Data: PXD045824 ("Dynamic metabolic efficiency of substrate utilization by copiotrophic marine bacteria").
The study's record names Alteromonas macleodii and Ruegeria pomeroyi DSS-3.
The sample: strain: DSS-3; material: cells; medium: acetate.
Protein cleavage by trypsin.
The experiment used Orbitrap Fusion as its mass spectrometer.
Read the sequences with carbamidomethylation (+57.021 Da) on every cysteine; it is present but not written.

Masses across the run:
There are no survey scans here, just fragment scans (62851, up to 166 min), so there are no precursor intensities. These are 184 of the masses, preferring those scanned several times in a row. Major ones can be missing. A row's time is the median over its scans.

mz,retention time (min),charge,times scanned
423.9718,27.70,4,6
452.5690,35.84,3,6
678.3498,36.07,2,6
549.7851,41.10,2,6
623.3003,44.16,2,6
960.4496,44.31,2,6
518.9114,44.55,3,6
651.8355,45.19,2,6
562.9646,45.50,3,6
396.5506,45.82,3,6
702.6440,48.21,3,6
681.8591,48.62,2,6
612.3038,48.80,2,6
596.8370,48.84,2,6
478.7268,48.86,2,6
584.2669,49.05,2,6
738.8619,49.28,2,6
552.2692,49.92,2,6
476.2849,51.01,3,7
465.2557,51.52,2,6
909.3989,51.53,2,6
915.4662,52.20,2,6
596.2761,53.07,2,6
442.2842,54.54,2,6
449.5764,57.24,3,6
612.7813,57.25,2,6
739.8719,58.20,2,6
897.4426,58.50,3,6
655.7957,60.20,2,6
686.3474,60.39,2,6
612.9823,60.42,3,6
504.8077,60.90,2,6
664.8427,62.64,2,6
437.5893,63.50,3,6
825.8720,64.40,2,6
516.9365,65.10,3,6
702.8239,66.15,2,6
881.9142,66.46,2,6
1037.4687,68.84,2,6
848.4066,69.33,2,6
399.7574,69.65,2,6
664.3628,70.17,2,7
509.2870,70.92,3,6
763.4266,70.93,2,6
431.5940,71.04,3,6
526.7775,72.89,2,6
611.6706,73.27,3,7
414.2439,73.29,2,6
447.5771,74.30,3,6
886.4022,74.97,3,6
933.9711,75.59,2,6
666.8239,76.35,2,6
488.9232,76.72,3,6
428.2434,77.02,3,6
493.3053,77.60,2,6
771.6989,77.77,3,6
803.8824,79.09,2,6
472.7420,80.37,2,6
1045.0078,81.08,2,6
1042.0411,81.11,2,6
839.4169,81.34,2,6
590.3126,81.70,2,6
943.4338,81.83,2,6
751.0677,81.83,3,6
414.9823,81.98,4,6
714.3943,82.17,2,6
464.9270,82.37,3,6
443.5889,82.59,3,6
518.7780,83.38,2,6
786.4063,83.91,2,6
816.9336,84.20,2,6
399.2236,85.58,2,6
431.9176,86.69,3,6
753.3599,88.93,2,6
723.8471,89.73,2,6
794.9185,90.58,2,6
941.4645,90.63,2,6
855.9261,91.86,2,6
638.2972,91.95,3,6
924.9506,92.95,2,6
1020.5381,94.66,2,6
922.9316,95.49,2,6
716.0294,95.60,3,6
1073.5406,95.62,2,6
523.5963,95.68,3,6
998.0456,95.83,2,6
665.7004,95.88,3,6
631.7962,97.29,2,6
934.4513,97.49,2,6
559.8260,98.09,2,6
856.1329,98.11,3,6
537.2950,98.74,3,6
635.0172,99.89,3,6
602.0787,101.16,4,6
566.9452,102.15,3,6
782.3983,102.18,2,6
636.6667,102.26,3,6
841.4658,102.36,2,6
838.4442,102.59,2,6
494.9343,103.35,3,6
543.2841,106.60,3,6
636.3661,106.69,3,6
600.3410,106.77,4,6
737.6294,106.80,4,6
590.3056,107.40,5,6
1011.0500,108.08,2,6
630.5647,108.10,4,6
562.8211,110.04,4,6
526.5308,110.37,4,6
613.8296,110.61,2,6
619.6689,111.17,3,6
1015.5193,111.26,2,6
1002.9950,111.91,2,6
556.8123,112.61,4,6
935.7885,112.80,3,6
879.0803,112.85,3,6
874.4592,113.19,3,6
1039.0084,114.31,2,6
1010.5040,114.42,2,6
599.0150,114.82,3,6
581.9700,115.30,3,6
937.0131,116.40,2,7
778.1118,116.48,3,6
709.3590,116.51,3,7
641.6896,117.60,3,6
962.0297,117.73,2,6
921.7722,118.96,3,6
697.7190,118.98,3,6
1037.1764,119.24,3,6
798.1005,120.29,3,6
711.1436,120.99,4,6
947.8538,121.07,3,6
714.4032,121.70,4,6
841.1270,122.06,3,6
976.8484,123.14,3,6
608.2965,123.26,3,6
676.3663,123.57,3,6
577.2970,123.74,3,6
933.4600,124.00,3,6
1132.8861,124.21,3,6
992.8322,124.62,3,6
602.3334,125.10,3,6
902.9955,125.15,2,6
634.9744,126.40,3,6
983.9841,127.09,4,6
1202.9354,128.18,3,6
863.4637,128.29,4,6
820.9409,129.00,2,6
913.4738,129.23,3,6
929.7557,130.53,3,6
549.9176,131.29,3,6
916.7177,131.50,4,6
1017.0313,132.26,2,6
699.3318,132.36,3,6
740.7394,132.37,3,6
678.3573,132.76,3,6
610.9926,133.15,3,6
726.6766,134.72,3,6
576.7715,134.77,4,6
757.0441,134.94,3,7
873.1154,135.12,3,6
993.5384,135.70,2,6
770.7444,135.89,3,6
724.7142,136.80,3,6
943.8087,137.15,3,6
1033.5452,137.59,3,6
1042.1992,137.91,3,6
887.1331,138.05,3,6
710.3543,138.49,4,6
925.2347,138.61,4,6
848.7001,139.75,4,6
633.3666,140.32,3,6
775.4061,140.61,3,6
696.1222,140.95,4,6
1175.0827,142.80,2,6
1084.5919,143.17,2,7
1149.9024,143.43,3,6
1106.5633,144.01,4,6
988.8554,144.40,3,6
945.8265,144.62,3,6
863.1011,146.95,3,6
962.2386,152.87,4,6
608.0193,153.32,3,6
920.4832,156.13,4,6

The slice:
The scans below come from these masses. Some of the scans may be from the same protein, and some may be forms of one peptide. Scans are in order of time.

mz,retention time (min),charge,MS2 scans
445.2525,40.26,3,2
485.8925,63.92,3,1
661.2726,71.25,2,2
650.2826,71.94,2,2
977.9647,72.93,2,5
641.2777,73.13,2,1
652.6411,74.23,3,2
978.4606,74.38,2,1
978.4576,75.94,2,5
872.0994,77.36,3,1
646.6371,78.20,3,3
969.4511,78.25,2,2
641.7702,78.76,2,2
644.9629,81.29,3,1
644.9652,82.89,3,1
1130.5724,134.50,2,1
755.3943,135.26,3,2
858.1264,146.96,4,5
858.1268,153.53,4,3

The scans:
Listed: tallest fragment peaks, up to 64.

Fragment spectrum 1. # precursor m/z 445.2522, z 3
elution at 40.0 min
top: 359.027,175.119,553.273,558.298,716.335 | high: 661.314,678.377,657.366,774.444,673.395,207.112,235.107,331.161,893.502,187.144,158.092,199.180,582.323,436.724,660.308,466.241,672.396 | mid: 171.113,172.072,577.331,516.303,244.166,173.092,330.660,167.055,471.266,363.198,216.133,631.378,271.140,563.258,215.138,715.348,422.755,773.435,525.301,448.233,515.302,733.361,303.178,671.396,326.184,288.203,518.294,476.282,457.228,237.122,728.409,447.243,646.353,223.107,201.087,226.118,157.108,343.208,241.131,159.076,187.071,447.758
Matched peaks: 175.119 is y1 +R, 363.198 is y3 +TS, 476.282 is y4 +I, 577.331 is y5 +T, 678.377 is y6 +T, 893.502 is y8 +SK, 525.301 is y10(2+) +GV, 582.323 is y11(2+) +N, 171.113 is b2 +AV, 157.108 is y1-18, 158.092 is y1-17, 271.140 is VNG internal
ID: AVNGVSKTTITSR
Match probability: 99%
Source protein: Outer membrane porin (SPO3430, Q5LMY2)

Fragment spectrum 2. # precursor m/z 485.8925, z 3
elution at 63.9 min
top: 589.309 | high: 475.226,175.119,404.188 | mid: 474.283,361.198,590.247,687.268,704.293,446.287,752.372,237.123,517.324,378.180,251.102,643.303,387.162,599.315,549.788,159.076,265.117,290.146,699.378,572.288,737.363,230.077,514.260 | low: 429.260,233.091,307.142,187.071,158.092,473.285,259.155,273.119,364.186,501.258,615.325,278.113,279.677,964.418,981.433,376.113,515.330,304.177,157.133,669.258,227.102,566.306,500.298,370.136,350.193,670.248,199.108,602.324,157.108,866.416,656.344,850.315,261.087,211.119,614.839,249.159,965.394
Matched peaks: 175.119 is y1 +R, 290.146 is y2 +D, 404.188 is y3 +N, 475.226 is y4 +A, 590.247 is y5 +D, 704.293 is y6 +N, 304.177 is b2 +RF, 361.198 is b3 +G, 474.283 is b4 +L, 589.309 is b5 +D, 752.372 is b6 +Y, 866.416 is b7 +N, 981.433 is b8 +D, 157.108 is y1-18, 158.092 is y1-17, 273.119 is y2-17, 387.162 is y3-17, 687.268 is y6-17, 964.418 is b8-17, 446.287 is a4, 159.076 is DA-28 internal, 187.071 is DA internal, 230.077 is ND internal, 278.113 is YN internal
ID: RFGLDYNDANDR
Match probability: 99%
Source protein: Outer membrane porin (SPO3430, Q5LMY2)

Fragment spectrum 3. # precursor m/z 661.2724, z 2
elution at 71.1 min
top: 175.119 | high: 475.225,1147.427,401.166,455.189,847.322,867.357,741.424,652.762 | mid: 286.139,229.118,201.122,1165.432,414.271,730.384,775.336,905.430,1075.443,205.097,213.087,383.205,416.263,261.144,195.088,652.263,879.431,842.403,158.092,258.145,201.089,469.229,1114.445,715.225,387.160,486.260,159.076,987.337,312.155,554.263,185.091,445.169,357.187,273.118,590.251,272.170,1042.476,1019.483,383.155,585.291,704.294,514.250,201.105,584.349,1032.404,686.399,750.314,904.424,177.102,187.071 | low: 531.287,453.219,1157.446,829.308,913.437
Relative to scan 2, this peptide measures about 134.13 Da lighter. Shared peaks include scan 2's y1, y4, y5 and y6. Moved by the same mass: scan 2's b5 to 455.189 (b4 here), b8 to 847.322 (b7 here).
Matched peaks: 175.119 is y1 +R, 475.225 is y4 +AND, 590.251 is y5 +D, 704.294 is y6 +N, 867.357 is y7 +Y, 205.097 is b2 +FG, 455.189 is b4 +LD(na), 847.322 is b7 +YND, 1032.404 is b9 +AN, 1147.427 is b10 +D, 158.092 is y1-17, 273.118 is y2-17, 387.160 is y3-17, 987.337 is y8-17, 1157.446 is y10-17, 829.308 is b7-18, 177.102 is a2, 652.263 is precursor-18(2+), 652.762 is precursor-17(2+), 159.076 is DA-28 internal, 187.071 is DA internal
ID: FGLDYNDANDR plus a sodium ion in place of a proton (+21.982 Da), site not determined
Match probability: 90%
Source protein: Outer membrane porin (SPO3430, Q5LMY2)

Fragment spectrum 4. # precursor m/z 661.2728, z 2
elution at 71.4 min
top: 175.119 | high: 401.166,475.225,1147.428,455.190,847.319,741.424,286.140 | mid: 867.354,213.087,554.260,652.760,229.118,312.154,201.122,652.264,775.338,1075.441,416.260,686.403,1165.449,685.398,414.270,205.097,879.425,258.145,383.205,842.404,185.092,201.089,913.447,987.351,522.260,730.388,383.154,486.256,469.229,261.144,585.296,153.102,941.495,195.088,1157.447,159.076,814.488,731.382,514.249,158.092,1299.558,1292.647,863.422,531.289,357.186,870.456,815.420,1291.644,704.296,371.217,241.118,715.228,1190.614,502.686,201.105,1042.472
The same precursor as scan 3 and at about the same time. Shared peaks include that scan's b2, b4, b7, b10, y1, y4, y6 and y7.
Matched peaks: 175.119 is y1 +R, 475.225 is y4 +AND, 704.296 is y6 +ND, 867.354 is y7 +Y, 502.686 is y8(2+) +D(na), 205.097 is b2 +FG, 455.190 is b4 +LD(na), 847.319 is b7 +YND, 1147.428 is b10 +AND, 158.092 is y1-17, 1157.447 is y10-17, 652.264 is precursor-18(2+), 652.760 is precursor-17(2+)
ID: FGLDYNDANDR with a sodium ion in place of a proton (+21.982 Da); the site is not settled
Match probability: 90%
Source protein: Outer membrane porin (SPO3430, Q5LMY2)

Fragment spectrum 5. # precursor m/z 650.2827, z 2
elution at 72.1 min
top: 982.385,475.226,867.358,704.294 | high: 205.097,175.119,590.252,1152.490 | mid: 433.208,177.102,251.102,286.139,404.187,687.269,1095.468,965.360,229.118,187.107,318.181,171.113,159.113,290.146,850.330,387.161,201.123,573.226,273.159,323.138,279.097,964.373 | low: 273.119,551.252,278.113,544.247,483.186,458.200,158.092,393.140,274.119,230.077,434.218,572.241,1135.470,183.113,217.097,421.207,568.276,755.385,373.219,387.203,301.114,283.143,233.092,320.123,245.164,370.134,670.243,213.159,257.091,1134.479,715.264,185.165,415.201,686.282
Compared with scan 3, this peptide measures about 21.98 Da lighter. Shared peaks include scan 3's b2, y1, y4, y5, y6 and y7. Moved by the same mass: scan 3's b4 to 433.208.
Matched peaks: 175.119 is y1 +R, 290.146 is y2 +D, 404.187 is y3 +N, 475.226 is y4 +A, 590.252 is y5 +D, 704.294 is y6 +N, 867.358 is y7 +Y, 982.385 is y8 +D, 1095.468 is y9 +L, 1152.490 is y10 +G, 205.097 is b2 +FG, 318.181 is b3 +L, 433.208 is b4 +D, 158.092 is y1-17, 273.119 is y2-17, 387.161 is y3-17, 458.200 is y4-17, 572.241 is y5-18, 573.226 is y5-17, 686.282 is y6-18, 687.269 is y6-17, 850.330 is y7-17, 964.373 is y8-18, 965.360 is y8-17, 483.186 is y8-17(2+), 1134.479 is y10-18, 1135.470 is y10-17, 415.201 is b4-18, 177.102 is a2, 171.113 is GL internal, 201.123 is LD-28 internal, 229.118 is LD internal, 230.077 is ND internal, 251.102 is DY-28 internal, 278.113 is YN internal, 279.097 is DY internal, 286.139 is GLD internal, 301.114 is NDA internal, 393.140 is DYN internal
ID: FGLDYNDANDR
Match probability: 99%
Source protein: Outer membrane porin (SPO3430, Q5LMY2)

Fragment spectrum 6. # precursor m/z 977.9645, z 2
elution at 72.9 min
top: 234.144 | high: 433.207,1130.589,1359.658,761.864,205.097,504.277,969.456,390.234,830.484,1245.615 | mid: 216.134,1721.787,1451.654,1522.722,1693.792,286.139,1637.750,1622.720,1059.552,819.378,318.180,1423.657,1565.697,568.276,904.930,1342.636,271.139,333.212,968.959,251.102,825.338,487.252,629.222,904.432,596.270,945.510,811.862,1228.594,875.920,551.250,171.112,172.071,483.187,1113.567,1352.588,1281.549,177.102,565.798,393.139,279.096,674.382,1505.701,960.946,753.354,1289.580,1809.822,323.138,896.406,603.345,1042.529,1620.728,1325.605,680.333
Relative to scan 5, this peptide measures about 655.36 Da heavier. Shared peaks include that scan's b2, b3 and b4. Shifted by that mass: that scan's y1 to 830.484 (y8 here), y2 to 945.510 (y9 here), y3 to 1059.552 (y10 here), y4 to 1130.589 (y11 here), y5 to 1245.615 (y12 here).
Matched peaks: 234.144 is y2 +SK, 333.212 is y3 +V, 390.234 is y4 +G, 504.277 is y5 +N, 603.345 is y6 +V, 674.382 is y7 +A, 830.484 is y8 +R, 945.510 is y9 +D, 1059.552 is y10 +N, 1130.589 is y11 +A, 565.798 is y11(2+), 1245.615 is y12 +D, 1359.658 is y13 +N, 680.333 is y13(2+), 1522.722 is y14 +Y, 761.864 is y14(2+), 1637.750 is y15 +D, 819.378 is y15(2+), 875.920 is y16(2+) +L, 904.432 is y17(2+) +G, 205.097 is b2 +FG, 318.180 is b3 +L, 433.207 is b4 +D, 596.270 is b5 +Y, 825.338 is b7 +ND, 1281.549 is b11, 1352.588 is b12 +A, 1451.654 is b13 +V, 1565.697 is b14 +N, 1622.720 is b15 +G, 811.862 is b15(2+), 1721.787 is b16 +V, 216.134 is y2-18, 487.252 is y5-17, 1042.529 is y10-17, 1113.567 is y11-17, 1228.594 is y12-17, 1342.636 is y13-17, 1505.701 is y14-17, 753.354 is y14-17(2+), 1620.728 is y15-17, 896.406 is b17-17(2+), 177.102 is a2, 568.276 is a5, 1423.657 is a13, 1693.792 is a16, 968.959 is precursor-18(2+), 969.456 is precursor-17(2+), 171.112 is GL internal, 172.071 is NG internal, 251.102 is DY-28 internal, 271.139 is VNG internal, 279.096 is DY internal, 286.139 is GLD internal, 393.139 is DYN internal, 904.930 is y17(2+) 13C
ID: FGLDYNDANDRAVNGVSK
Match probability: 99%
Source protein: Outer membrane porin (SPO3430, Q5LMY2)

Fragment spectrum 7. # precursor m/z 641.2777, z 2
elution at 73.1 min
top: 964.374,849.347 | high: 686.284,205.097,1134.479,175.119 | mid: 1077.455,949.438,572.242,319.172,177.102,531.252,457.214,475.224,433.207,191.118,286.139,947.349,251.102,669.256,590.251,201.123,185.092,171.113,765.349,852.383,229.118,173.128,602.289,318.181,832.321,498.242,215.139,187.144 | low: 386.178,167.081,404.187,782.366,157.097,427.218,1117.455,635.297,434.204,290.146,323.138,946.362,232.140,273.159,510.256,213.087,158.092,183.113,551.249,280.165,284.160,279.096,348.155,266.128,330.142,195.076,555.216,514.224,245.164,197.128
Relative to scan 5, the neutral mass is about 18.01 Da lighter. Shared peaks include scan 5's b2, b3, b4, y1, y2, y3 and y4. Moved by the same mass: scan 5's y5 to 572.242, y6 to 686.284, y7 to 849.347, y8 to 964.374, y9 to 1077.455.
Matched peaks: 175.119 is y1 +R, 290.146 is y2 +D, 404.187 is y3 +N, 475.224 is y4 +A, 572.242 is y5 +D(-h2o), 686.284 is y6 +N, 849.347 is y7 +Y, 964.374 is y8 +D, 1077.455 is y9 +L, 1134.479 is y10 +G, 205.097 is b2 +FG, 318.181 is b3 +L, 433.207 is b4 +D, 158.092 is y1-17, 386.178 is y3-18, 457.214 is y4-18, 555.216 is y5-17, 669.256 is y6-17, 832.321 is y7-17, 946.362 is y8-18, 947.349 is y8-17, 1117.455 is y10-17, 177.102 is a2, 171.113 is GL internal, 201.123 is LD-28 internal, 229.118 is LD internal, 251.102 is DY-28 internal, 279.096 is DY internal, 286.139 is GLD internal
ID: FGLDYND(-h2o)ANDR
Match probability: 85%
Alternative assignments: other (15%)
Source protein: Outer membrane porin (SPO3430, Q5LMY2)

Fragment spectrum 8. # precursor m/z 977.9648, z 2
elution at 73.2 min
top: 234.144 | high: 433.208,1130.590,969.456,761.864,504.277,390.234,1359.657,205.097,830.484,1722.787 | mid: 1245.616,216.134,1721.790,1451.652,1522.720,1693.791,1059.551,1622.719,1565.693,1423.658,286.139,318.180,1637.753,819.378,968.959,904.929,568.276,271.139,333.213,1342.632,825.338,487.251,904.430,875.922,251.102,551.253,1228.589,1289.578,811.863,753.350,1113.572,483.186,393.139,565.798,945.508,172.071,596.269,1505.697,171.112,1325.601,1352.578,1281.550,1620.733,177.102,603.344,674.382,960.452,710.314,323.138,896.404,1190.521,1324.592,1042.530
Same precursor as scan 6 and at about the same time. Shared peaks include that scan's y12, y13, y14, y14(2+), y15, y15(2+), y16(2+) and y17(2+).
Matched peaks: 234.144 is y2 +SK, 333.213 is y3 +V, 390.234 is y4 +G, 504.277 is y5 +N, 603.344 is y6 +V, 674.382 is y7 +A, 830.484 is y8 +R, 945.508 is y9 +D, 1059.551 is y10 +N, 1130.590 is y11 +A, 565.798 is y11(2+), 1245.616 is y12 +D, 1359.657 is y13 +N, 1522.720 is y14 +Y, 761.864 is y14(2+), 1637.753 is y15 +D, 819.378 is y15(2+), 875.922 is y16(2+) +L, 904.430 is y17(2+) +G, 205.097 is b2 +FG, 318.180 is b3 +L, 433.208 is b4 +D, 596.269 is b5 +Y, 710.314 is b6 +N, 825.338 is b7 +D, 1281.550 is b11, 1352.578 is b12 +A, 1451.652 is b13 +V, 1565.693 is b14 +N, 1622.719 is b15 +G, 811.863 is b15(2+), 1721.790 is b16 +V, 216.134 is y2-18, 487.251 is y5-17, 1042.530 is y10-17, 1113.572 is y11-17, 1228.589 is y12-17, 1342.632 is y13-17, 1505.697 is y14-17, 753.350 is y14-17(2+), 1620.733 is y15-17, 896.404 is b17-17(2+), 177.102 is a2, 568.276 is a5, 1324.592 is a12, 1423.658 is a13, 1693.791 is a16, 968.959 is precursor-18(2+), 969.456 is precursor-17(2+), 171.112 is GL internal, 172.071 is NG internal, 271.139 is VNG internal, 286.139 is GLD internal, 393.139 is DYN internal, 904.929 is y17(2+) 13C, 1325.601 is a12 13C, 1722.787 is b16 13C
ID: FGLDYNDANDRAVNGVSK
Match probability: 99%
Source protein: Outer membrane porin (SPO3430, Q5LMY2)

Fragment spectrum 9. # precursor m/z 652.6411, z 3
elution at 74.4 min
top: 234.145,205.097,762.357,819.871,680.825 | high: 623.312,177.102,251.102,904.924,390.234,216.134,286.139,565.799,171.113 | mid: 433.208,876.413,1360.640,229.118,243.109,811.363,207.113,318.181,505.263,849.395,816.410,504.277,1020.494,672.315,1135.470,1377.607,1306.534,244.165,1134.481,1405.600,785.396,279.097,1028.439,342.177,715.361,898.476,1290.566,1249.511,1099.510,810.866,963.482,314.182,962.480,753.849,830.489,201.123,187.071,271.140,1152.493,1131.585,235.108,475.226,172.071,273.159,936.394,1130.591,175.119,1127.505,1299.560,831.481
Compared with scan 8, this peptide measures about 0.99 Da heavier. The peaks in common include that scan's b3, b4, y2, y4, y5, y8, y11 and y11(2+). Moved by the same mass, divided by the ion's charge: scan 8's y13 to 1360.640, y14(2+) to 762.357, y15(2+) to 819.871, y16(2+) to 876.413, y17(2+) to 904.924.
Matched peaks: 234.145 is y2 +SK, 390.234 is y4 +GV, 504.277 is y5 +N, 830.489 is y8 +RAV, 1130.591 is y11 +AND, 565.799 is y11(2+), 623.312 is y12(2+) +D, 1360.640 is y13 +N(deam), 680.825 is y13(2+), 762.357 is y14(2+) +Y, 819.871 is y15(2+) +D, 876.413 is y16(2+) +L, 904.924 is y17(2+) +G, 205.097 is b2 +FG, 318.181 is b3 +L, 433.208 is b4 +D, 216.134 is y2-18, 672.315 is y13-17(2+), 753.849 is y14-17(2+), 810.866 is y15-18(2+), 811.363 is y15-17(2+), 177.102 is a2, 171.113 is GL internal, 172.071 is NG internal, 187.071 is DA internal, 201.123 is LD-28 internal, 229.118 is LD internal, 251.102 is DY-28 internal, 271.140 is VNG internal, 279.097 is DY internal, 286.139 is GLD internal, 342.177 is AVNG internal, 1131.585 is y11 13C
ID: FGLDYN(deam)DANDRAVNGVSK
Match probability: 98%
Source protein: Outer membrane porin (SPO3430, Q5LMY2)

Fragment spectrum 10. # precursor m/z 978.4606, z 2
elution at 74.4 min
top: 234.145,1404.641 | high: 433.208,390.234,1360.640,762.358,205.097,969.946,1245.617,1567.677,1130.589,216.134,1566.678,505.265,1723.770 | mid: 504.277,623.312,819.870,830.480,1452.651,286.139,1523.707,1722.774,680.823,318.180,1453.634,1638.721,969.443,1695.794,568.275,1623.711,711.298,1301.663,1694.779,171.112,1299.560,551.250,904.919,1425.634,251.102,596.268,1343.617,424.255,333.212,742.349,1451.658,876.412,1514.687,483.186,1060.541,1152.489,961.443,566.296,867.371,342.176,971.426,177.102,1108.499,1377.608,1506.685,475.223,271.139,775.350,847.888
The same neutral mass as scan 9, at another charge and at about the same time. Shared peaks include that scan's y11, y12(2+), y13, y13(2+), y14(2+), y15(2+), y16(2+) and y17(2+).
Matched peaks: 234.145 is y2 +SK, 333.212 is y3 +V, 390.234 is y4 +G, 504.277 is y5 +N, 830.480 is y8 +RAV, 1130.589 is y11 +AND, 1245.617 is y12 +D, 623.312 is y12(2+), 1360.640 is y13 +N(deam), 680.823 is y13(2+), 1523.707 is y14 +Y, 762.358 is y14(2+), 1638.721 is y15 +D, 819.870 is y15(2+), 876.412 is y16(2+) +L, 904.919 is y17(2+) +G, 205.097 is b2 +FG, 318.180 is b3 +L, 433.208 is b4 +D, 596.268 is b5 +Y, 711.298 is b6 +N(deam), 1566.678 is b14, 1623.711 is b15 +G, 1722.774 is b16 +V, 216.134 is y2-18, 1343.617 is y13-17, 1506.685 is y14-17, 177.102 is a2, 568.275 is a5, 1694.779 is a16, 969.443 is precursor-18(2+), 969.946 is precursor-17(2+), 171.112 is GL internal, 271.139 is VNG internal, 286.139 is GLD internal, 342.176 is AVNG internal, 1567.677 is b14 13C, 1695.794 is a16 13C, 1723.770 is b16 13C
ID: FGLDYN(deam)DANDRAVNGVSK
Match probability: 99%
Source protein: Outer membrane porin (SPO3430, Q5LMY2)

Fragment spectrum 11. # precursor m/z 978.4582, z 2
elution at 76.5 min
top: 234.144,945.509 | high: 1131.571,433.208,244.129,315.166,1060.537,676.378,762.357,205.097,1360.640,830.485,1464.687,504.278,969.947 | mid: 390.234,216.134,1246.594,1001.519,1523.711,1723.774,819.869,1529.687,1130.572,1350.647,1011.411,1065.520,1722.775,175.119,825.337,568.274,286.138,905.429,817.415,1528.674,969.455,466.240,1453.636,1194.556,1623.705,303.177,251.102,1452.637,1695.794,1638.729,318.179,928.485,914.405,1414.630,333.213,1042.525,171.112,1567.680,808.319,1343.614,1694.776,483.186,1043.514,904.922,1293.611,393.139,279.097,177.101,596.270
The same neutral mass as scan 9, at another charge, but 2 min later. A modification may sit on another residue here, which would move the fragments between the two sites. The peaks in common include scan 9's y2, y4, y5, y8, y13, y14(2+), y15(2+) and y17(2+).
Matched peaks: 234.144 is y2 +SK, 333.213 is y3 +V, 390.234 is y4 +G, 504.278 is y5 +N, 830.485 is y8 +RAV, 945.509 is y9 +D, 1060.537 is y10 +N(deam), 1131.571 is y11 +A, 1246.594 is y12 +D, 1360.640 is y13 +N, 1523.711 is y14 +Y, 762.357 is y14(2+), 1638.729 is y15 +D, 819.869 is y15(2+), 904.922 is y17(2+) +GL, 205.097 is b2 +FG, 318.179 is b3 +L, 433.208 is b4 +D, 596.270 is b5 +Y, 825.337 is b7 +ND, 1011.411 is b9 +AN(deam), 1452.637 is b13, 1623.705 is b15 +NG, 1722.775 is b16 +V, 216.134 is y2-18, 928.485 is y9-17, 1042.525 is y10-18, 1043.514 is y10-17, 1343.614 is y13-17, 808.319 is b7-17, 177.101 is a2, 568.274 is a5, 1694.776 is a16, 969.455 is precursor-18(2+), 969.947 is precursor-17(2+), 171.112 is GL internal, 244.129 is GVS internal, 251.102 is DY-28 internal, 279.097 is DY internal, 286.138 is GLD internal, 393.139 is DYN internal, 905.429 is y17(2+) 13C, 1453.636 is b13 13C, 1723.774 is b16 13C
ID: FGLDYNDAN(deam)DRAVNGVSK
Match probability: 99%
Source protein: Outer membrane porin (SPO3430, Q5LMY2)

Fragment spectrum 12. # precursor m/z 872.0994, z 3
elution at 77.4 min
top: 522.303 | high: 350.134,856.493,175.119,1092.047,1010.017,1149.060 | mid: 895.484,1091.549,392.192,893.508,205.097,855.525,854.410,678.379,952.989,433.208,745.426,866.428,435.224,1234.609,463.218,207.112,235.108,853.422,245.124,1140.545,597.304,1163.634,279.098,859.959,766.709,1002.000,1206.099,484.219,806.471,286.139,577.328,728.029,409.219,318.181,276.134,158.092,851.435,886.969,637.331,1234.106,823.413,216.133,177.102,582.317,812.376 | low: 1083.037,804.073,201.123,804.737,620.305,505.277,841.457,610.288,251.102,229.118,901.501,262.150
Relative to scan 8, the neutral mass is about 659.36 Da heavier. Shared peaks include that scan's b2, b3 and b4. Moved by the same mass, divided by the ion's charge: scan 8's y2 to 893.508 (y8 here), y5 to 1163.634 (y11 here), y11(2+) to 895.484 (y17(2+) here), y14(2+) to 1091.549 (y20(2+) here), y15(2+) to 1149.060 (y21(2+) here).
Matched peaks: 175.119 is y1 +R, 262.150 is y2 +S, 577.328 is y5 +TIT, 678.379 is y6 +T, 806.471 is y7 +K, 893.508 is y8 +S, 1163.634 is y11 +NGV, 582.317 is y11(2+), 745.426 is y14(2+) +RAV, 859.959 is y16(2+) +ND, 895.484 is y17(2+) +A, 952.989 is y18(2+) +D, 1010.017 is y19(2+) +N, 1091.549 is y20(2+) +Y, 1149.060 is y21(2+) +D, 804.073 is y22(3+) +L, 1234.106 is y23(2+) +G, 205.097 is b2 +FG, 318.181 is b3 +L, 433.208 is b4 +D, 158.092 is y1-17, 245.124 is y2-17, 886.969 is y17-17(2+), 1083.037 is y20-17(2+), 1140.545 is y21-17(2+), 177.102 is a2, 866.428 is precursor-17(3+), 201.123 is LD-28 internal, 216.133 is SK internal, 229.118 is LD internal, 251.102 is DY-28 internal, 279.098 is DY internal, 286.139 is GLD internal, 1092.047 is y20(2+) 13C, 1234.609 is y23(2+) 13C
ID: FGLDYNDANDRAVNGVSKTTITSR
Match probability: 99%
Source protein: Outer membrane porin (SPO3430, Q5LMY2)

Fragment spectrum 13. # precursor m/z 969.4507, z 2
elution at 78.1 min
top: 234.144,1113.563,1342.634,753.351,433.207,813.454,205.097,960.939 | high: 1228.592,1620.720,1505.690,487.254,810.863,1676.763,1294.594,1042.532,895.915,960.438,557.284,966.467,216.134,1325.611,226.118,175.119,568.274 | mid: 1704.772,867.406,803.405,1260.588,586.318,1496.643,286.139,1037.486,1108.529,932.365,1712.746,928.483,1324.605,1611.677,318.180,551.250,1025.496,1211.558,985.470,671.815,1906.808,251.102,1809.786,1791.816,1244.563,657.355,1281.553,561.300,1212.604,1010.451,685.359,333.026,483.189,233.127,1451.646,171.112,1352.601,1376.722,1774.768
Relative to scan 6, this peptide measures about 17.03 Da lighter. The peaks in common include that scan's b2, b3, b4, b11, b13 and y2. Moved by the same mass: that scan's b16 to 1704.772, y5 to 487.254, y6 to 586.318, y7 to 657.355, y8 to 813.454.
Matched peaks: 234.144 is y2 +SK, 487.254 is y5 +N(-nh3)GV, 586.318 is y6 +V, 657.355 is y7 +A, 813.454 is y8 +R, 928.483 is y9 +D, 1042.532 is y10 +N, 1113.563 is y11 +A, 557.284 is y11(2+), 1228.592 is y12 +D, 1342.634 is y13 +N, 671.815 is y13(2+), 1505.690 is y14 +Y, 753.351 is y14(2+), 1620.720 is y15 +D, 810.863 is y15(2+), 867.406 is y16(2+) +L, 895.915 is y17(2+) +G, 205.097 is b2 +FG, 318.180 is b3 +L, 433.207 is b4 +D, 1281.553 is b11, 1451.646 is b13 +AV, 1704.772 is b16 +N(-nh3)GV, 216.134 is y2-18, 1025.496 is y10-17, 1211.558 is y12-17, 1325.611 is y13-17, 1774.768 is b17-17, 1676.763 is a16, 960.438 is precursor-18(2+), 960.939 is precursor-17(2+), 171.112 is GL internal, 286.139 is GLD internal
ID: FGLDYNDANDRAVN(-nh3)GVSK
Match probability: 70%
Alternative assignments: other (30%)
Source protein: Outer membrane porin (SPO3430, Q5LMY2), if the peptide is right

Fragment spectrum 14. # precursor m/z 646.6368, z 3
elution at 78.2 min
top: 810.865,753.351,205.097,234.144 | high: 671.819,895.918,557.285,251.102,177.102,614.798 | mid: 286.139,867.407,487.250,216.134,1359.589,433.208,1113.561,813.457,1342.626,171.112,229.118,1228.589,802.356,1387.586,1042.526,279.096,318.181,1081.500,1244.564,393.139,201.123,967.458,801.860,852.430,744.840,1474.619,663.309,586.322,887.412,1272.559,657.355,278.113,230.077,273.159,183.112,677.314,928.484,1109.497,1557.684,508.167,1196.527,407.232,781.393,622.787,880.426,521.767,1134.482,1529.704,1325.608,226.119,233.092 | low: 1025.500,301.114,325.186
Relative to scan 6, the neutral mass is about 17.03 Da lighter. Recurring here: that scan's b2, b3, b4 and y2. Shifted by that mass: that scan's y5 to 487.250, y6 to 586.322, y7 to 657.355, y8 to 813.457, y9 to 928.484.
Matched peaks: 234.144 is y2 +SK, 487.250 is y5 +N(-nh3)GV, 586.322 is y6 +V, 657.355 is y7 +A, 813.457 is y8 +R, 407.232 is y8(2+), 928.484 is y9 +D, 1042.526 is y10 +N, 521.767 is y10(2+), 1113.561 is y11 +A, 557.285 is y11(2+), 1228.589 is y12 +D, 614.798 is y12(2+), 1342.626 is y13 +N, 671.819 is y13(2+), 753.351 is y14(2+) +Y, 810.865 is y15(2+) +D, 867.407 is y16(2+) +L, 895.918 is y17(2+) +G, 205.097 is b2 +FG, 318.181 is b3 +L, 433.208 is b4 +D, 216.134 is y2-18, 1025.500 is y10-17, 1325.608 is y13-17, 663.309 is y13-17(2+), 744.840 is y14-17(2+), 801.860 is y15-18(2+), 802.356 is y15-17(2+), 177.102 is a2, 171.112 is GL internal, 201.123 is LD-28 internal, 229.118 is LD internal, 230.077 is ND internal, 251.102 is DY-28 internal, 278.113 is YN internal, 279.096 is DY internal, 286.139 is GLD internal, 301.114 is NDA internal, 393.139 is DYN internal, 508.167 is DYND internal
ID: FGLDYNDANDRAVN(-nh3)GVSK
Match probability: 70%
Alternative assignments: other (30%)
Source protein: Outer membrane porin (SPO3430, Q5LMY2), if the peptide is right

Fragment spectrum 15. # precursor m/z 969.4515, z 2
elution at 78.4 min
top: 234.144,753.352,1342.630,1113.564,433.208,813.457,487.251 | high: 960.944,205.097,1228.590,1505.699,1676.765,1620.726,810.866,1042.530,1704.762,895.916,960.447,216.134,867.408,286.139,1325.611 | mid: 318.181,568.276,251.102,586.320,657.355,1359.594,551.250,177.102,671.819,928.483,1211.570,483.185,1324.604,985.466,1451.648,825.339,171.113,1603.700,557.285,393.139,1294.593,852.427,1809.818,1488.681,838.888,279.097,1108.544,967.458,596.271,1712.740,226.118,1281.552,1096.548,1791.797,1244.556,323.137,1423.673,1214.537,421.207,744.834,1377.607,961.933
Against scan 6, the neutral mass is about 17.03 Da lighter. Shared peaks include scan 6's b2, b3, b4, b5, b7, b11, b13 and y2. Shifted by that mass: scan 6's b16 to 1704.762, y5 to 487.251, y6 to 586.320, y7 to 657.355, y8 to 813.457.
Matched peaks: 234.144 is y2 +SK, 487.251 is y5 +N(-nh3)GV, 586.320 is y6 +V, 657.355 is y7 +A, 813.457 is y8 +R, 928.483 is y9 +D, 1042.530 is y10 +N, 1113.564 is y11 +A, 557.285 is y11(2+), 1228.590 is y12 +D, 1342.630 is y13 +N, 671.819 is y13(2+), 1505.699 is y14 +Y, 753.352 is y14(2+), 1620.726 is y15 +D, 810.866 is y15(2+), 867.408 is y16(2+) +L, 895.916 is y17(2+) +G, 205.097 is b2 +FG, 318.181 is b3 +L, 433.208 is b4 +D, 596.271 is b5 +Y, 825.339 is b7 +ND, 1281.552 is b11, 1451.648 is b13 +AV, 1704.762 is b16 +N(-nh3)GV, 1791.797 is b17 +S, 216.134 is y2-18, 1211.570 is y12-17, 1325.611 is y13-17, 1488.681 is y14-17, 744.834 is y14-17(2+), 1603.700 is y15-17, 177.102 is a2, 568.276 is a5, 1676.765 is a16, 960.447 is precursor-18(2+), 960.944 is precursor-17(2+), 171.113 is GL internal, 251.102 is DY-28 internal, 279.097 is DY internal, 286.139 is GLD internal, 393.139 is DYN internal
ID: FGLDYNDANDRAVN(-nh3)GVSK
Match probability: 70%
Alternative assignments: other (30%)
Source protein: Outer membrane porin (SPO3430, Q5LMY2), if the peptide is right

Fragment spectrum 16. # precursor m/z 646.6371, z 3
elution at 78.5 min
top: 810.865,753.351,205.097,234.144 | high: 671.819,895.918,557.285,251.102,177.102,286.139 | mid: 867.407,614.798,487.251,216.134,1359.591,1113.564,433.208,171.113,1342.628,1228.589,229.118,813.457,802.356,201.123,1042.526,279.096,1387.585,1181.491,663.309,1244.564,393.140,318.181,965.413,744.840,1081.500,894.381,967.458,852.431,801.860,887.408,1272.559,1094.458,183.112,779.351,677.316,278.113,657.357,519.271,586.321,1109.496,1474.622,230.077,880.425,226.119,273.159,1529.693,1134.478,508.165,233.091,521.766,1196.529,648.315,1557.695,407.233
Against scan 6, the neutral mass is about 17.02 Da lighter. The peaks in common include that scan's b2, b3, b4 and y2. Shifted by that mass: scan 6's y5 to 487.251, y6 to 586.321, y7 to 657.357, y8 to 813.457, y10 to 1042.526.
Matched peaks: 234.144 is y2 +SK, 487.251 is y5 +N(-nh3)GV, 586.321 is y6 +V, 657.357 is y7 +A, 813.457 is y8 +R, 407.233 is y8(2+), 1042.526 is y10 +ND, 521.766 is y10(2+), 1113.564 is y11 +A, 557.285 is y11(2+), 1228.589 is y12 +D, 614.798 is y12(2+), 1342.628 is y13 +N, 671.819 is y13(2+), 753.351 is y14(2+) +Y, 810.865 is y15(2+) +D, 867.407 is y16(2+) +L, 895.918 is y17(2+) +G, 205.097 is b2 +FG, 318.181 is b3 +L, 433.208 is b4 +D, 216.134 is y2-18, 663.309 is y13-17(2+), 744.840 is y14-17(2+), 801.860 is y15-18(2+), 802.356 is y15-17(2+), 177.102 is a2, 171.113 is GL internal, 201.123 is LD-28 internal, 229.118 is LD internal, 230.077 is ND internal, 251.102 is DY-28 internal, 278.113 is YN internal, 279.096 is DY internal, 286.139 is GLD internal, 393.140 is DYN internal, 508.165 is DYND internal
ID: FGLDYNDANDRAVN(-nh3)GVSK
Match probability: 70%
Alternative assignments: other (30%)
Source protein: Outer membrane porin (SPO3430, Q5LMY2), if the peptide is right

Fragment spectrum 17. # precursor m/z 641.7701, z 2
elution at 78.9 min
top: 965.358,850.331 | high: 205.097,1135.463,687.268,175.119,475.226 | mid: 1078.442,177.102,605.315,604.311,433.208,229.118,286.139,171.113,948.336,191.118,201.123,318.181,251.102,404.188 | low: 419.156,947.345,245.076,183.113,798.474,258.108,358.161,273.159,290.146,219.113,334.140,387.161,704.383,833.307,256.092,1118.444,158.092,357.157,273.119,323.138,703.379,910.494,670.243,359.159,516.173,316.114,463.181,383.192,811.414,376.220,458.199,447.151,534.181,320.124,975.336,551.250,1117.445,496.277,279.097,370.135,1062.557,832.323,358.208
Matched peaks: no assignments
ID: no peptide assigned

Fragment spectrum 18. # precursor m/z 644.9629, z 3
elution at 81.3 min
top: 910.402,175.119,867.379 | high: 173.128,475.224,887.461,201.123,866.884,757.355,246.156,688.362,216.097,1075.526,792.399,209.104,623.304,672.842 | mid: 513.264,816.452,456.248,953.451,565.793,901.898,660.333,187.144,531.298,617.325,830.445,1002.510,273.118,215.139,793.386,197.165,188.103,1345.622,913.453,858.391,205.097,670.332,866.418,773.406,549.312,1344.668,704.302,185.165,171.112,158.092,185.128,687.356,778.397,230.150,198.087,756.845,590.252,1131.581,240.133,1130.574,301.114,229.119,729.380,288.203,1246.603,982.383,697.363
Matched peaks: 175.119 is y1 +R, 475.224 is y4 +AND, 590.252 is y5 +D, 982.383 is y8 +DYN, 756.845 is y13(2+), 866.884 is y15(2+) +GY, 910.402 is y16(2+) +S, 201.123 is b2 +IS, 158.092 is y1-17, 273.118 is y2-17, 240.133 is b3-18, 173.128 is a2, 230.150 is a3, 301.114 is NDA internal, 867.379 is y15(2+) 13C
ID: ISGYGRFGLDYNDANDR
Match probability: 50%
Alternative assignments: LSGYGRFGLDYNDANDR (50%)
These differ only by I and L, which have the same mass.
Source protein: Outer membrane porin (SPO3430, Q5LMY2)

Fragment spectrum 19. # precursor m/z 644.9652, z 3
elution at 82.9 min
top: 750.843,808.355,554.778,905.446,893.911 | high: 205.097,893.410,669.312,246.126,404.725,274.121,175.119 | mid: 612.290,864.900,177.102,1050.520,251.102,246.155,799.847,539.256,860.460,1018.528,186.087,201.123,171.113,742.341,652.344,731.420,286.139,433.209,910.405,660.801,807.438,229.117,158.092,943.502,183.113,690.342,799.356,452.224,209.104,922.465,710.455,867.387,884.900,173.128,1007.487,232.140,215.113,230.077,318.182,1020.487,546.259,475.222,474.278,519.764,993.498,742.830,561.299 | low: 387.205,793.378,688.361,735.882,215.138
Matched peaks: 175.119 is y1 +R, 475.222 is y4 +AND, 910.405 is y16(2+), 201.123 is b2 +IS, 158.092 is y1-17, 183.113 is b2-18, 173.128 is a2
ID: ISGYGRFGLDYNDANDR
Match probability: 45%
Alternative assignments: LSGYGRFGLDYNDANDR (45%)
These differ only by I and L, which have the same mass.
Source protein: Outer membrane porin (SPO3430, Q5LMY2)

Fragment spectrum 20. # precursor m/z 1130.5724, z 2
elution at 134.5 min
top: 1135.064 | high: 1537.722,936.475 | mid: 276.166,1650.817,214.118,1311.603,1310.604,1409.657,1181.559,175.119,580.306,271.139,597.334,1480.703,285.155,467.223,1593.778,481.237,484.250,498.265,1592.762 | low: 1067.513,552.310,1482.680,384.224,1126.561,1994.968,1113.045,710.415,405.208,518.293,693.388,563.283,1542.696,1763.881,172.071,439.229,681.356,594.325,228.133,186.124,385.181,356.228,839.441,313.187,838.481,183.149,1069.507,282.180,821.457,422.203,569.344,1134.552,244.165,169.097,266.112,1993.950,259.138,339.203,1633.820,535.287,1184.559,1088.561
Matched peaks: no assignments
ID: not identified

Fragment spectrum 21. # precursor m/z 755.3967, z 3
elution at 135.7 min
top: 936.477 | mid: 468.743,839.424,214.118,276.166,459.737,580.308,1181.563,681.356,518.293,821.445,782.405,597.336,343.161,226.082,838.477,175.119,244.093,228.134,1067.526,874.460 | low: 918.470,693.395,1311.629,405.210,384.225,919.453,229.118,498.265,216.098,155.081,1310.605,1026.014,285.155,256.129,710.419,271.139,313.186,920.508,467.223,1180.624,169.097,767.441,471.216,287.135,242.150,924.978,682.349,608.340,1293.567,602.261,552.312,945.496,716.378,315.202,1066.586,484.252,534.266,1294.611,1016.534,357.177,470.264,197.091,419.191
Matched peaks: 175.119 is y1 +R, 276.166 is y2 +T, 405.210 is y3 +E, 518.293 is y4 +L, 681.356 is y5 +Y, 782.405 is y6 +T, 839.424 is y7 +G, 936.477 is y8 +P, 468.743 is y8(2+), 1067.526 is y9 +M, 534.266 is y9(2+), 1181.563 is y10 +N, 1310.605 is y11 +E, 214.118 is b2 +VN, 313.186 is b3 +V, 484.252 is b5 +GN, 597.336 is b6 +I, 710.419 is b7 +I, 767.441 is b8 +G, 838.477 is b9 +A, 918.470 is y8-18, 919.453 is y8-17, 459.737 is y8-18(2+), 1293.567 is y11-17, 197.091 is b2-17, 467.223 is b5-17, 580.308 is b6-17, 693.395 is b7-17, 821.445 is b9-17, 155.081 is PG internal, 216.098 is EN-28 internal, 226.082 is EN-18 internal, 228.134 is NI internal, 242.150 is IGA internal, 244.093 is EN internal, 256.129 is PGT internal, 271.139 is NVG internal, 285.155 is GNI internal, 357.177 is IEN internal, 384.225 is VGNI internal, 419.191 is PGTY internal
ID: VNVGNIIGAIENMPGTYLETR with an M+3 precursor
Match probability: 99%
Source protein: a variant or close relative of Outer membrane porin (SPO3430, Q5LMY2)

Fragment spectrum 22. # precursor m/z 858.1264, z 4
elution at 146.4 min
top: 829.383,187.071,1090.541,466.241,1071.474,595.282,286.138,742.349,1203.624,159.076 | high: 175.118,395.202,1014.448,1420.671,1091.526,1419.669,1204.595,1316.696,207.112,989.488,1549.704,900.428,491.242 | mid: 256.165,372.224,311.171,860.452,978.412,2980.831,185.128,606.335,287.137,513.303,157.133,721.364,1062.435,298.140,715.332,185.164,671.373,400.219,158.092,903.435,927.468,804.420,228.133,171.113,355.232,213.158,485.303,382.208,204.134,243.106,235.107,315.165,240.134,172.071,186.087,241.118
Matched peaks: 175.118 is y1 +R, 395.202 is y3 +GY, 466.241 is y4 +A, 595.282 is y5 +E, 298.140 is y5(2+), 742.349 is y6 +F, 829.383 is y7 +S, 900.428 is y8 +A, 1014.448 is y10 +GG, 1071.474 is y11 +G, 1549.704 is y15, 158.092 is y1-17, 172.071 is GGG internal, 186.087 is GGA internal, 228.133 is LGG internal, 243.106 is GGGA internal, 286.138 is DLG internal
ID: DN(deam)IAGSNQNEGGSYGIHYSYDLGGGASFEAGYR with an M+2 precursor
Match probability: 25%
Alternative assignments: DNIAGSNQNEGGSYGIHYSYDLGGGASFEAGYR with an M+3 precursor (25%); DNIAGSNQN(deam)EGGSYGIHYSYDLGGGASFEAGYR with an M+2 precursor (20%); DNIAGSN(deam)QNEGGSYGIHYSYDLGGGASFEAGYR with an M+2 precursor (20%); other (10%)
Either deamidation, or the instrument picked a heavier isotope.
Source protein: a variant or close relative of Outer membrane porin (SPO3430, Q5LMY2)

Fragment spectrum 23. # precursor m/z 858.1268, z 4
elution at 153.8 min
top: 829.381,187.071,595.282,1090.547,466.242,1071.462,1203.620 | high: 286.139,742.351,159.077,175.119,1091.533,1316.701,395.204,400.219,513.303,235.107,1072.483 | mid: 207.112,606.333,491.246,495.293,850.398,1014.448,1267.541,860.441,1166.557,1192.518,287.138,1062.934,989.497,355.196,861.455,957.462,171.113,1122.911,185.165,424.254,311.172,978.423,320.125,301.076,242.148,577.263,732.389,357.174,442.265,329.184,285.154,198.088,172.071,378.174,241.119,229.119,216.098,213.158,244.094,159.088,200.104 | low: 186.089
Matched peaks: 175.119 is y1 +R, 395.204 is y3 +GY, 466.242 is y4 +A, 595.282 is y5 +E, 742.351 is y6 +F, 829.381 is y7 +S, 1014.448 is y10 +GGA, 1192.518 is y23(2+), 378.174 is y3-17, 577.263 is y5-18, 1166.557 is y12-18, 172.071 is GGG internal, 186.089 is GGA internal, 198.088 is AGS-18 internal, 216.098 is AGS internal, 242.148 is IAG internal, 244.094 is EGG internal, 285.154 is LGGG internal, 286.139 is DLG internal, 329.184 is IAGS internal
ID: DNIAGSNQNEGGSYGIHYSYDLGGGASFEAGYR with an M+3 precursor
Match probability: 30%
Alternative assignments: DN(deam)IAGSNQNEGGSYGIHYSYDLGGGASFEAGYR with an M+2 precursor (25%); DNIAGSN(deam)QNEGGSYGIHYSYDLGGGASFEAGYR with an M+2 precursor (15%); DNIAGSNQN(deam)EGGSYGIHYSYDLGGGASFEAGYR with an M+2 precursor (15%); other (15%)
Either deamidation, or the instrument picked a heavier isotope.
Source protein: a variant or close relative of Outer membrane porin (SPO3430, Q5LMY2)

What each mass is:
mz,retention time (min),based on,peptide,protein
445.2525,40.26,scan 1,AVNGVSKTTITSR,Outer membrane porin (Q5LMY2)
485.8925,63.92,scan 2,RFGLDYNDANDR,Outer membrane porin (Q5LMY2)
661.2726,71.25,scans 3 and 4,"FGLDYNDANDR and a sodium ion in place of a proton (+21.982 Da), position not fixed by the fragments",Outer membrane porin (Q5LMY2)
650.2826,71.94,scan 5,FGLDYNDANDR,Outer membrane porin (Q5LMY2)
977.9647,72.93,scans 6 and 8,FGLDYNDANDRAVNGVSK,Outer membrane porin (Q5LMY2)
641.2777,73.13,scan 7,FGLDYND(-h2o)ANDR,Outer membrane porin (Q5LMY2)
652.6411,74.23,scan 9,FGLDYN(deam)DANDRAVNGVSK,Outer membrane porin (Q5LMY2)
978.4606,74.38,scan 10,FGLDYN(deam)DANDRAVNGVSK,Outer membrane porin (Q5LMY2)
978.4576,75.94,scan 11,FGLDYNDAN(deam)DRAVNGVSK,Outer membrane porin (Q5LMY2)
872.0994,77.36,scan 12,FGLDYNDANDRAVNGVSKTTITSR,Outer membrane porin (Q5LMY2)
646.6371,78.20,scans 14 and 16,FGLDYNDANDRAVN(-nh3)GVSK (uncertain),"Outer membrane porin (Q5LMY2), if the peptide is right"
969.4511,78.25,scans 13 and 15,FGLDYNDANDRAVN(-nh3)GVSK (uncertain),"Outer membrane porin (Q5LMY2), if the peptide is right"
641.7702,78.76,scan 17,unknown,-
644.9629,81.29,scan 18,ISGYGRFGLDYNDANDR (I or L uncertain),Outer membrane porin (Q5LMY2)
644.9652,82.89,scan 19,ISGYGRFGLDYNDANDR (I or L uncertain),Outer membrane porin (Q5LMY2)
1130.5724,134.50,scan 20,unknown,-
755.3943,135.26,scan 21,VNVGNIIGAIENMPGTYLETR with an M+3 precursor,a variant or close relative of Outer membrane porin (Q5LMY2)
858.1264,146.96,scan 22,DN(deam)IAGSNQNEGGSYGIHYSYDLGGGASFEAGYR with an M+2 precursor (uncertain),a variant or close relative of Outer membrane porin (Q5LMY2)
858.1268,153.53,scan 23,DNIAGSNQNEGGSYGIHYSYDLGGGASFEAGYR with an M+3 precursor (uncertain),a variant or close relative of Outer membrane porin (Q5LMY2)

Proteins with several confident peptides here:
- Scans 1, 2, 3, 4, 5, 6, 7, 8, 9, 10, 11, 12, 18, 19, 21, 22 and 23: 8 peptides of Outer membrane porin (SPO3430, Q5LMY2) or of its close relatives. Scans 13, 14, 15 and 16 may belong here too.